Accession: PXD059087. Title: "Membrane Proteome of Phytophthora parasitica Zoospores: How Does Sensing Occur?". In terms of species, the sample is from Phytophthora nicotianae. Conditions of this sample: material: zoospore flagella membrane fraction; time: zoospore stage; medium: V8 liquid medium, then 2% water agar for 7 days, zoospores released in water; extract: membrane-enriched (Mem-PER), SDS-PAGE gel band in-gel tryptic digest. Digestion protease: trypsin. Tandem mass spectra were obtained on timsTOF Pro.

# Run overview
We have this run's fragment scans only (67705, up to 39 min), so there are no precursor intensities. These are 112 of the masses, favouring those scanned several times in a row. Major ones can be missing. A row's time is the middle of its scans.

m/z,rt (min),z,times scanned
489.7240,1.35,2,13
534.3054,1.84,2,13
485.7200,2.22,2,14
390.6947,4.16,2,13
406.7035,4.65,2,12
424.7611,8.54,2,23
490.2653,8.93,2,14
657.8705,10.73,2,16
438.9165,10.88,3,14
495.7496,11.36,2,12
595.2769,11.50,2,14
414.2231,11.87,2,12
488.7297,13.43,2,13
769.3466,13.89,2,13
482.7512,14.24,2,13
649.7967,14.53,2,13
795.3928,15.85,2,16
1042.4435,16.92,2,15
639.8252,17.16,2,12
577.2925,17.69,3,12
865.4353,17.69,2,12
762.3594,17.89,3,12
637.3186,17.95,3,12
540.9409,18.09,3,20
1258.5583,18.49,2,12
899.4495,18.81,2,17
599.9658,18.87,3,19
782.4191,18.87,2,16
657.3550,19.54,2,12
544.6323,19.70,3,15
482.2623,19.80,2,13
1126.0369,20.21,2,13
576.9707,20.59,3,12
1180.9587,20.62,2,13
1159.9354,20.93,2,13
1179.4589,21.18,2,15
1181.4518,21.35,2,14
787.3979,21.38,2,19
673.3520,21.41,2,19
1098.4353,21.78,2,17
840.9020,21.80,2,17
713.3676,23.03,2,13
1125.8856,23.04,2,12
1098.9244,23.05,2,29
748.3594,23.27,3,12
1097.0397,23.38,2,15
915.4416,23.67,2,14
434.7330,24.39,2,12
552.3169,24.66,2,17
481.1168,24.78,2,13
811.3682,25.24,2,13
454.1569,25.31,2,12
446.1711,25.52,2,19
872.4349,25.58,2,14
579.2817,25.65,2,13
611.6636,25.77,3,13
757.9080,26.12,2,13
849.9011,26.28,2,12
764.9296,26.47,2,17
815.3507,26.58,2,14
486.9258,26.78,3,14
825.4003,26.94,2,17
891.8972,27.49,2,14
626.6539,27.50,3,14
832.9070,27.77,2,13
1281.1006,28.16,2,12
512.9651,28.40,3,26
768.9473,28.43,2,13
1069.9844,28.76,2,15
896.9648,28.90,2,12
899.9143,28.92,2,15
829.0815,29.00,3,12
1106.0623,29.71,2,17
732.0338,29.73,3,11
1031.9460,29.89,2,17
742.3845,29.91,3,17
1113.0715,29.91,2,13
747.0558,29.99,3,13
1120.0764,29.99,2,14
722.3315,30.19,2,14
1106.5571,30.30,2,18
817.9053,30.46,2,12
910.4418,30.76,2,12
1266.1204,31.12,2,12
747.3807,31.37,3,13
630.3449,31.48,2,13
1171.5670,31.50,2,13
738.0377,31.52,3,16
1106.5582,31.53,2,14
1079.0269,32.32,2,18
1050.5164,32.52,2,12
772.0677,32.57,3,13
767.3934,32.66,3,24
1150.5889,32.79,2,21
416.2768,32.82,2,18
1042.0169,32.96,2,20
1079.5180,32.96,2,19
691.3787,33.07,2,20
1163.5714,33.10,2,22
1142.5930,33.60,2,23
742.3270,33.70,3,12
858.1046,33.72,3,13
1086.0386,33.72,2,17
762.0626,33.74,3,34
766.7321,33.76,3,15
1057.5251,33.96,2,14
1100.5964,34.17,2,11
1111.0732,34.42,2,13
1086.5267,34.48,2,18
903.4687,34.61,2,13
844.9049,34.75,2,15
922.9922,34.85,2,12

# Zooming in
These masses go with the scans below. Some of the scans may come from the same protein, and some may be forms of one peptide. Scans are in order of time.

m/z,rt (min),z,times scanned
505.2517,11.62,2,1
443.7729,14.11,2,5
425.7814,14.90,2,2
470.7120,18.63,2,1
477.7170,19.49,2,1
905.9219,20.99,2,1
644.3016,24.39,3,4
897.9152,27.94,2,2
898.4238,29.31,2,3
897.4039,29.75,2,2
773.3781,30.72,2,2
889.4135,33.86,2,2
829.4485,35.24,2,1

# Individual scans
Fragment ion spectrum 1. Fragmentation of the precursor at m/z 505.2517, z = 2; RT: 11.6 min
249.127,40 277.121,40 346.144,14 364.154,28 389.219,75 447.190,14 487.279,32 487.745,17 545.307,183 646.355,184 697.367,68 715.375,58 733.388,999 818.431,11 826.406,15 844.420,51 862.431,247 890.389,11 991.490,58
Possible sequences:
#1 FESTGVVDR, probability 99%
Source protein: Bacterial Pleckstrin homology domain-containing protein (AM587_10010340, A0A0W8D560)
Ions assigned:
- y3, 389.219
- y5, 545.307
- y6, 646.355
- y7, 733.388
- y8, 862.431
- b2, 277.121
- b3, 364.154
- y7-H2O, 715.375
- y8-H2O, 844.420
- b3-H2O, 346.144
- b4-H2O, 447.190
- a2, 249.127

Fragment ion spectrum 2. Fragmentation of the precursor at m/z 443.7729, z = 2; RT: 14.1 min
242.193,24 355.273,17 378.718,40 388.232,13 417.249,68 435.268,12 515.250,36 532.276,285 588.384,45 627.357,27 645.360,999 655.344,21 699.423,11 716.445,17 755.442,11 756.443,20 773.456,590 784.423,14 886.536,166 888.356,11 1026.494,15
Possible sequences:
#1 IKIDIER, probability 90%
Source protein: Bacterial Pleckstrin homology domain-containing protein (AM587_10010340, A0A0W8D560)
Ions assigned:
- y3, 417.249
- y4, 532.276
- y5, 645.360
- y6, 773.456
- b3, 355.273
- y4-NH3, 515.250
- y6-H2O, 755.442
- y6-NH3++, 378.718
- parent, 886.536

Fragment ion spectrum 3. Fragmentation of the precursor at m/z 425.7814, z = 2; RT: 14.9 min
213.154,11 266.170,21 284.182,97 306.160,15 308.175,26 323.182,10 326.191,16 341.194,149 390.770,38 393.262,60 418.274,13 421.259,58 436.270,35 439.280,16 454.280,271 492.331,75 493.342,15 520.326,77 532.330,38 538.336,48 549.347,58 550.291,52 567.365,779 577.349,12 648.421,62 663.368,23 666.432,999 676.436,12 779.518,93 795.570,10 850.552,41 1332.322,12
Possible sequences:
#1 ALVLLGHK, probability 99%
Source protein: Bacterial Pleckstrin homology domain-containing protein (AM587_10010340, A0A0W8D560)
Ions assigned:
- y3, 341.194
- y4, 454.280
- y5, 567.365
- y5++, 284.182
- y6, 666.432
- y7, 779.518
- y3-H2O, 323.182
- y4-H2O, 436.270
- parent, 850.552
- LGH internal, 308.175
- LLGH internal, 421.259

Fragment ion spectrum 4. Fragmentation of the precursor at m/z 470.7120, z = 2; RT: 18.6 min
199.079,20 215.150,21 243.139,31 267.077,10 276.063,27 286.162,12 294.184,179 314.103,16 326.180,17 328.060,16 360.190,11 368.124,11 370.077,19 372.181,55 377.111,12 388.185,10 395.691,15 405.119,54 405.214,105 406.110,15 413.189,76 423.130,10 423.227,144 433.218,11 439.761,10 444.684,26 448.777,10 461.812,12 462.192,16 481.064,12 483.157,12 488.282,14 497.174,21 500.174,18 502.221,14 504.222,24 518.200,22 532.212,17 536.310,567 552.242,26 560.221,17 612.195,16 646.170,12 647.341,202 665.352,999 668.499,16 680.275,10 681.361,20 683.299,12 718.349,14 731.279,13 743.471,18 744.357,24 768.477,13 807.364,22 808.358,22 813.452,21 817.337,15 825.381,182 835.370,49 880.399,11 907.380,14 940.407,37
Possible sequences:
#1 DC[Carbamidomethyl]ELEFK, probability 99%
Source protein: Bacterial Pleckstrin homology domain-containing protein (AM587_10010340, A0A0W8D560)
Ions assigned:
- y2, 294.184
- y3, 423.227
- y4, 536.310
- y5, 665.352
- y6, 825.381
- y6++, 413.189
- b2, 276.063
- b4, 518.200
- y3-H2O, 405.214
- y5-H2O, 647.341
- y6-H2O, 807.364
- y6-NH3, 808.358
- b4-H2O, 500.174
- a3, 377.111
- parent-NH3++, 462.192
- parent, 940.407
- C[Carbamidomethyl]ELE internal, 532.212

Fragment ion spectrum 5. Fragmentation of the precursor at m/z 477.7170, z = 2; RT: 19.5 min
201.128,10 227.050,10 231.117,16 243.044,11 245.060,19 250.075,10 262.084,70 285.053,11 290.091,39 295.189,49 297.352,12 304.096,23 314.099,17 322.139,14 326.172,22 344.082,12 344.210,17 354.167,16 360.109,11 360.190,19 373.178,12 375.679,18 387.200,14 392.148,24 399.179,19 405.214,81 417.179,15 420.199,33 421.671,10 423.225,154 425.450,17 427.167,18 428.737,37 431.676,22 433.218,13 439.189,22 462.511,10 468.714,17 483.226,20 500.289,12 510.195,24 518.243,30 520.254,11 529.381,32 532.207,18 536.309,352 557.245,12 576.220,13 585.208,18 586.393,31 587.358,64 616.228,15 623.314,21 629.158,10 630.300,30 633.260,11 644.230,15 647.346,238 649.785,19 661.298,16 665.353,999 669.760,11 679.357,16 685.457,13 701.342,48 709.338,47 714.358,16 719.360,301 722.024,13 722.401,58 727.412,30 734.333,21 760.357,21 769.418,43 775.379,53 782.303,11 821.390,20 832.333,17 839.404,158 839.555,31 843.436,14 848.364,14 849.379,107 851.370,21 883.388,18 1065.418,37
Relative to scan 4, this peptide measures about 14.01 Da heavier. Shared peaks include scan 4's y3, y4 and y5. Shifted by that mass, divided by the ion's charge: scan 4's b4 to 532.207, y6 to 839.404, y6++ to 420.199.
Possible sequences:
#1 DC[Propionamide]ELEFK, probability 90%
Source protein: Bacterial Pleckstrin homology domain-containing protein (AM587_10010340, A0A0W8D560)
Ions assigned:
- y3, 423.225
- y4, 536.309
- y5, 665.353
- y6, 839.404
- y6++, 420.199
- b4, 532.207
- y3-H2O, 405.214
- y5-H2O, 647.346
- y6-H2O, 821.390
- a2, 262.084
- parent-H2O++, 468.714
- C[Propionamide]E internal, 304.096
- C[Propionamide]EL internal, 417.179

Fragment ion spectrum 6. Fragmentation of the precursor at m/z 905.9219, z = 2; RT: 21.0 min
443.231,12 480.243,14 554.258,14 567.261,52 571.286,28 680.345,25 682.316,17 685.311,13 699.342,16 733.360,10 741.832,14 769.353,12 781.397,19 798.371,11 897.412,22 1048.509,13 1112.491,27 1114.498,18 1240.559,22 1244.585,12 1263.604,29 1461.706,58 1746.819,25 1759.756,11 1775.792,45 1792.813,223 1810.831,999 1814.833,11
Possible sequences:
#1 QSLNQQSDETLSWM[Oxidation]K, probability 99%
Source protein: Bacterial Pleckstrin homology domain-containing protein (AM587_10010340, A0A0W8D560)
Ions assigned:
- y4, 567.261
- y5, 680.345
- y6, 781.397
- y9, 1112.491
- y10, 1240.559
- y12++, 741.832
- y13++, 798.371
- b4, 443.231
- b5, 571.286
- b6, 699.342
- b11, 1244.585
- b5-NH3, 554.258
- b6-NH3, 682.316
- b7-NH3, 769.353
- parent-NH3++, 897.412
- parent, 1810.831

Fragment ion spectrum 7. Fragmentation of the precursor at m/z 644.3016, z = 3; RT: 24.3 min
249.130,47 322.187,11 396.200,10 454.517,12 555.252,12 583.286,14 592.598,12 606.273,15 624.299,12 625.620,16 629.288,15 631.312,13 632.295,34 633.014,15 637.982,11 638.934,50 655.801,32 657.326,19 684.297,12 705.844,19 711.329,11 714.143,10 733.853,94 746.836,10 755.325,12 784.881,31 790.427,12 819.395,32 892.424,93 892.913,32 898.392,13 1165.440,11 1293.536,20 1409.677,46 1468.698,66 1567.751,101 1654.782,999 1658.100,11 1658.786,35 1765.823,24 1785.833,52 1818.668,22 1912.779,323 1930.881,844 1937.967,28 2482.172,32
Possible sequences:
#1 FESTGVVDRDC[Carbamidomethyl]ELEFK, probability 90%
Source protein: Bacterial Pleckstrin homology domain-containing protein (AM587_10010340, A0A0W8D560)
Ions assigned:
- y9++, 606.273
- y10++, 655.801
- y11, 1409.677
- y12++, 733.853
- y13, 1567.751
- y14, 1654.782
- y15++, 892.424
- y15-H2O, 1765.823
- parent, 1930.881

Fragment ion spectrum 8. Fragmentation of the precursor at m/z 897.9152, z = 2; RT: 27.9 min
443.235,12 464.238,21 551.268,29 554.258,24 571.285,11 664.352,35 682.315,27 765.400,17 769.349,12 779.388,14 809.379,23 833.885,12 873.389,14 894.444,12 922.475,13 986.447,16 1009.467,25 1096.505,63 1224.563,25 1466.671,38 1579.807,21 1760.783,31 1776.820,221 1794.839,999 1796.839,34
Relative to scan 6, this peptide measures about 16.01 Da lighter. The peaks in common include scan 6's b5. Shifted by that mass: scan 6's y6 to 765.400, y10 to 1224.563.
Possible sequences:
#1 QSLNQQSDETLSWMK, probability 90%
Source protein: Bacterial Pleckstrin homology domain-containing protein (AM587_10010340, A0A0W8D560)
Ions assigned:
- y3, 464.238
- y4, 551.268
- y5, 664.352
- y6, 765.400
- y7, 894.444
- y8, 1009.467
- y9, 1096.505
- y10, 1224.563
- y12, 1466.671
- b5, 571.285
- b5-NH3, 554.258
- b6-NH3, 682.315
- b7-NH3, 769.349
- parent, 1794.839

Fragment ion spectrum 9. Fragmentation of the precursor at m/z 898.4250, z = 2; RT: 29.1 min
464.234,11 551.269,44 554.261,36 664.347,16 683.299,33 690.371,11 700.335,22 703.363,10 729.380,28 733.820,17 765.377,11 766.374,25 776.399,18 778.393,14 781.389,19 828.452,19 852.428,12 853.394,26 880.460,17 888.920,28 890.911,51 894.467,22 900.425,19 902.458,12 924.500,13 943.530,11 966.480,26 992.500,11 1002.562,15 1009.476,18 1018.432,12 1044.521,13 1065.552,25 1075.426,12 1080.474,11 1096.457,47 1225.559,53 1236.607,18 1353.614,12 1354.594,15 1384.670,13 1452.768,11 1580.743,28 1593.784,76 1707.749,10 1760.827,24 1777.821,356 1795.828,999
Relative to scan 8, this peptide measures about 1.02 Da heavier. Recurring here: that scan's y3, y4, y5 and y8. Moved by the same mass: that scan's y10 to 1225.559.
Possible sequences:
#1 QSLNQQ[Deamidated]SDETLSWMK, probability 85%
Source protein: Bacterial Pleckstrin homology domain-containing protein (AM587_10010340, A0A0W8D560)
Ions assigned:
- y3, 464.234
- y4, 551.269
- y5, 664.347
- y8, 1009.476
- y10, 1225.559
- y11, 1353.614
- y13, 1580.743
- b6, 700.335
- b5-NH3, 554.261
- b6-NH3, 683.299
- parent, 1795.828

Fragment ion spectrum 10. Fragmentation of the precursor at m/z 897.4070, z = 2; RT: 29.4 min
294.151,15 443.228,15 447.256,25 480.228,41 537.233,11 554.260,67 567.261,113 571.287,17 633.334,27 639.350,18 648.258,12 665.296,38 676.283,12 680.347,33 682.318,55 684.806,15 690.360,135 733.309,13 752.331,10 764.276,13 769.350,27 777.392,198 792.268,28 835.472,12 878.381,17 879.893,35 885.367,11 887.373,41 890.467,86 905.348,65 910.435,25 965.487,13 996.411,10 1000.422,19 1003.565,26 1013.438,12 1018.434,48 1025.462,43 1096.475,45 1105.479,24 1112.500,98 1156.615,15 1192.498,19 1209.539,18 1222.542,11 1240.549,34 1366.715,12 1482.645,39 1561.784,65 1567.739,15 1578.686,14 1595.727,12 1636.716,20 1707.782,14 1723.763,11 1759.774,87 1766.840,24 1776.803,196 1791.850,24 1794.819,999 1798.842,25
Against scan 6, this peptide measures about 17.03 Da lighter. Shared peaks include that scan's y4, y5, y9 and y10. Moved by the same mass: scan 6's b5 to 554.260, b6 to 682.318.
Possible sequences:
#1 [Gln->pyro-Glu]-QSLNQQSDETLSWM[Oxidation]K, probability 99%
Source protein: Bacterial Pleckstrin homology domain-containing protein (AM587_10010340, A0A0W8D560)
Ions assigned:
- y2, 294.151
- y3, 480.228
- y4, 567.261
- y5, 680.347
- y7, 910.435
- y8, 1025.462
- y9, 1112.500
- y10, 1240.549
- y11++, 684.806
- y12, 1482.645
- y13, 1595.727
- b5, 554.260
- b6, 682.318
- b7, 769.350
- y10-H2O, 1222.542
- y11-NH3++, 676.283
- y12-NH3++, 733.309
- y13-NH3, 1578.686
- b5-NH3, 537.233
- b6-NH3, 665.296
- b7-NH3, 752.331
- b10-H2O, 1096.475
- b11-H2O, 1209.539
- SLNQ internal, 443.228

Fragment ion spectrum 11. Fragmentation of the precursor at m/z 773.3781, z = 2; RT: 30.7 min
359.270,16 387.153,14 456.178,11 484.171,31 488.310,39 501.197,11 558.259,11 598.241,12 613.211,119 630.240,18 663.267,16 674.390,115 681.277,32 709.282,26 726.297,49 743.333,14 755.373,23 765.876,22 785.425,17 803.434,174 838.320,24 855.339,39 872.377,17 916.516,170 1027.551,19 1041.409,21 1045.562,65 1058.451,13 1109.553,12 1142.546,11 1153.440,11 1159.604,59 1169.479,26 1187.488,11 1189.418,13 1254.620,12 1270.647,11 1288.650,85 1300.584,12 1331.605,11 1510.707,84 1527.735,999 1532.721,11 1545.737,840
Possible sequences:
#1 QEENELEWELVK, probability 99%
Source protein: Bacterial Pleckstrin homology domain-containing protein (AM587_10010340, A0A0W8D560)
Ions assigned:
- y3, 359.270
- y4, 488.310
- y5, 674.390
- y6, 803.434
- y7, 916.516
- y8, 1045.562
- y9, 1159.604
- y10, 1288.650
- b3, 387.153
- b4, 501.197
- b5, 630.240
- b8, 1058.451
- b9, 1187.488
- b10, 1300.584
- y6-H2O, 785.425
- y8-H2O, 1027.551
- y10-H2O, 1270.647
- b4-NH3, 484.171
- b5-NH3, 613.211
- b6-NH3, 726.297
- b7-NH3, 855.339
- b9-H2O, 1169.479
- ELEW internal, 558.259

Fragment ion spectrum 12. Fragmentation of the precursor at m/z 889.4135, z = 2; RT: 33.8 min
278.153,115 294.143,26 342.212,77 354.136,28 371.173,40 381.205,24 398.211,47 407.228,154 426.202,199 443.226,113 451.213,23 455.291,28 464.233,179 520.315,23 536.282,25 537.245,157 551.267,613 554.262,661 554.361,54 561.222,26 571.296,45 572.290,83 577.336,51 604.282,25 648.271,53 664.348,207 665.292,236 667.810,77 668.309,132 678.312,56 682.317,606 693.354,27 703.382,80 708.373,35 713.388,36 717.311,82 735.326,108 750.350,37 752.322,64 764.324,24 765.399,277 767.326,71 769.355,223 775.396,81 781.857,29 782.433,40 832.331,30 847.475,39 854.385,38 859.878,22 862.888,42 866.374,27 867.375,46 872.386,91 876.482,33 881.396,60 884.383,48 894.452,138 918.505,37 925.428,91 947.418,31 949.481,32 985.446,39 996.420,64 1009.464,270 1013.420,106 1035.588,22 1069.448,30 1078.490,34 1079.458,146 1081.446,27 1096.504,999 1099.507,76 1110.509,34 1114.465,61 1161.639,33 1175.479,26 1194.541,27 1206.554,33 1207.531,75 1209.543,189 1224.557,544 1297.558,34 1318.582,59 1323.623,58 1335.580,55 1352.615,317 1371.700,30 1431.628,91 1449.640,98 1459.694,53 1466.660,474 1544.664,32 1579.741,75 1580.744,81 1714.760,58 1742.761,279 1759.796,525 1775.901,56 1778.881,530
Against scan 10, this peptide measures about 15.99 Da lighter. Recurring here: that scan's b5, b6 and b7. Moved by the same mass: that scan's y3 to 464.233, y4 to 551.267, y5 to 664.348, y7 to 894.452, y8 to 1009.464.
Possible sequences:
#1 [Gln->pyro-Glu]-QSLNQQSDETLSWMK, probability 99%
Source protein: Bacterial Pleckstrin homology domain-containing protein (AM587_10010340, A0A0W8D560)
Ions assigned:
- y2, 278.153
- y3, 464.233
- y4, 551.267
- y5, 664.348
- y6, 765.399
- y7, 894.452
- y8, 1009.464
- y9, 1096.504
- y10, 1224.557
- y11, 1352.615
- y12, 1466.660
- y13, 1579.741
- b4, 426.202
- b5, 554.262
- b6, 682.317
- b7, 769.355
- b8, 884.383
- b9, 1013.420
- b10, 1114.465
- y9-H2O, 1078.490
- y9-NH3, 1079.458
- y10-H2O, 1206.554
- y10-NH3, 1207.531
- y11-NH3, 1335.580
- y11-H2O++, 667.810
- y11-NH3++, 668.309
- y12-NH3, 1449.640
- y13-NH3++, 781.857
- b3-H2O, 294.143
- b6-NH3, 665.292
- b7-NH3, 752.322
- b8-H2O, 866.374
- b11-H2O, 1209.543
- b12-NH3, 1297.558
- SLNQ internal, 443.226
- y13 M+1, 1580.744
Likely also present: LDILVNNAGC[Carbamidomethyl]MGLPYK, charge 2, m/z 889.46; its peaks: y3 407.228, b4 455.291, y4 520.315, y5 577.336, y6 708.373, y8 925.428, y10 1110.509, y12 1323.623

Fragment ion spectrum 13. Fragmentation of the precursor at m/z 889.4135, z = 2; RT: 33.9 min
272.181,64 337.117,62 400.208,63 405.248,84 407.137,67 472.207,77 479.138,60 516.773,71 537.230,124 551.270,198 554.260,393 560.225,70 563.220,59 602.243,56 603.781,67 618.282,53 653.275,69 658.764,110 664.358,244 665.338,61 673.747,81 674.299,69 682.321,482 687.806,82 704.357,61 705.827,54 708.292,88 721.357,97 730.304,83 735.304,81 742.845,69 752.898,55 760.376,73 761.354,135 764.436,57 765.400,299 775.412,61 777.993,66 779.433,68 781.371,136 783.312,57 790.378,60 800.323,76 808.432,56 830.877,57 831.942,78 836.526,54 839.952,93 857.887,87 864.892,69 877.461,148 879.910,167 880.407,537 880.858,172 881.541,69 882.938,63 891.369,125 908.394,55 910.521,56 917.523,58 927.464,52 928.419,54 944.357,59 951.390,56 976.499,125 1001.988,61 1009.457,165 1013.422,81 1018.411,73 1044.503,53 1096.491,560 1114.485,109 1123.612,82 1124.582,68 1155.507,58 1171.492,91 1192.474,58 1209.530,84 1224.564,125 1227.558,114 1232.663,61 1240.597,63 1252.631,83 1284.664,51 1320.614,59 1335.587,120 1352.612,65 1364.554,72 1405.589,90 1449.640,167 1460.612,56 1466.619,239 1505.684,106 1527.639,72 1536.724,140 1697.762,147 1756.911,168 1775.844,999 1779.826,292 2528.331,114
The same precursor as scan 12 and at about the same time. Recurring here: scan 12's b10, y4, y5, y6, y8, y9, y10 and y11.
Possible sequences:
#1 [Gln->pyro-Glu]-QSLNQQSDETLSWMK, probability 99%
Source protein: Bacterial Pleckstrin homology domain-containing protein (AM587_10010340, A0A0W8D560)
Ions assigned:
- y4, 551.270
- y5, 664.358
- y6, 765.400
- y8, 1009.457
- y9, 1096.491
- y10, 1224.564
- y11, 1352.612
- y13++, 790.378
- b5, 554.260
- b6, 682.321
- b9, 1013.422
- b10, 1114.485
- b11, 1227.558
- y10-H2O++, 603.781
- y11-NH3, 1335.587
- y12-NH3, 1449.640
- y13-H2O++, 781.371
- b5-NH3, 537.230
- b11-H2O, 1209.530
- parent-H2O++, 880.407

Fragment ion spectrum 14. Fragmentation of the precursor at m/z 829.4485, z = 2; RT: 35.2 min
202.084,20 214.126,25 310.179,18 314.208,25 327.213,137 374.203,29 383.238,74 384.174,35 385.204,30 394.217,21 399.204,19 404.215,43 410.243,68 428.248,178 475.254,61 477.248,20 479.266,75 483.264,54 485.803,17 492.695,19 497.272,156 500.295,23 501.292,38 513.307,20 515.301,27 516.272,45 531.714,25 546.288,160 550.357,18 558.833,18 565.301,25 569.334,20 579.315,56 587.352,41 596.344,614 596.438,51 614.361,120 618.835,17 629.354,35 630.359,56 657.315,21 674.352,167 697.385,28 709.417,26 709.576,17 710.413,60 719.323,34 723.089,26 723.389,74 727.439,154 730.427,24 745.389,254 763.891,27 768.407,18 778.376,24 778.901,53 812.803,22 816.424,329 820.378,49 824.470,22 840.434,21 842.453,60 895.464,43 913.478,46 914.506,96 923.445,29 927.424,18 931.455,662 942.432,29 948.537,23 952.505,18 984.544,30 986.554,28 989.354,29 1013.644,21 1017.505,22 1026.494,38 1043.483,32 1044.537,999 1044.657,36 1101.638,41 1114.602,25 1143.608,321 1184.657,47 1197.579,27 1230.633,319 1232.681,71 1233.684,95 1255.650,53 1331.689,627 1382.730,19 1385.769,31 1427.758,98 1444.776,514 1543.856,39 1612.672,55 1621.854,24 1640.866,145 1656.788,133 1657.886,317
Possible sequences:
#1 NVITSVLDAAQAAQEK, probability 99%
Source protein: Bacterial Pleckstrin homology domain-containing protein (AM587_10010340, A0A0W8D560)
Ions assigned:
- y3, 404.215
- y4, 475.254
- y5, 546.288
- y6, 674.352
- y7, 745.389
- y8, 816.424
- y9, 931.455
- y10, 1044.537
- y11, 1143.608
- y12, 1230.633
- y13, 1331.689
- y14, 1444.776
- y15, 1543.856
- b4, 428.248
- b6, 614.361
- b7, 727.439
- b10, 984.544
- b14, 1382.730
- y6-NH3, 657.315
- y14-NH3, 1427.758
- b3-NH3, 310.179
- b4-H2O, 410.243
- b5-H2O, 497.272
- b6-H2O, 596.344
- b7-NH3, 710.413
- parent, 1657.886
- VIT internal, 314.208
- QAAQ internal, 399.204

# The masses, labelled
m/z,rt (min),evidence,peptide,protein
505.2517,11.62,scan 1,FESTGVVDR,Bacterial Pleckstrin homology domain-containing protein (A0A0W8D560)
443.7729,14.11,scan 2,IKIDIER,Bacterial Pleckstrin homology domain-containing protein (A0A0W8D560)
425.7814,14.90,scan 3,ALVLLGHK,Bacterial Pleckstrin homology domain-containing protein (A0A0W8D560)
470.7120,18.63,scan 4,DC[Carbamidomethyl]ELEFK,Bacterial Pleckstrin homology domain-containing protein (A0A0W8D560)
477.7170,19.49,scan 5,DC[Propionamide]ELEFK,Bacterial Pleckstrin homology domain-containing protein (A0A0W8D560)
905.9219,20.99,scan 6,QSLNQQSDETLSWM[Oxidation]K,Bacterial Pleckstrin homology domain-containing protein (A0A0W8D560)
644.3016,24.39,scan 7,FESTGVVDRDC[Carbamidomethyl]ELEFK,Bacterial Pleckstrin homology domain-containing protein (A0A0W8D560)
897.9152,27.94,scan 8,QSLNQQSDETLSWMK,Bacterial Pleckstrin homology domain-containing protein (A0A0W8D560)
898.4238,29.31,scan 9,QSLNQQ[Deamidated]SDETLSWMK,Bacterial Pleckstrin homology domain-containing protein (A0A0W8D560)
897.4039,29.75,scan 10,[Gln->pyro-Glu]-QSLNQQSDETLSWM[Oxidation]K,Bacterial Pleckstrin homology domain-containing protein (A0A0W8D560)
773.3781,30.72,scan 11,QEENELEWELVK,Bacterial Pleckstrin homology domain-containing protein (A0A0W8D560)
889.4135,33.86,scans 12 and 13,[Gln->pyro-Glu]-QSLNQQSDETLSWMK,Bacterial Pleckstrin homology domain-containing protein (A0A0W8D560)
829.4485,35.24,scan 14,NVITSVLDAAQAAQEK,Bacterial Pleckstrin homology domain-containing protein (A0A0W8D560)

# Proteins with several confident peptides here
- Scans 1, 2, 3, 4, 5, 6, 7, 8, 9, 10, 11, 12, 13 and 14: 8 peptides of Bacterial Pleckstrin homology domain-containing protein (AM587_10010340, A0A0W8D560). These scans cover residues 310-325, 331-337, 349-368, 386-400 and 413-428 of its 430 residues.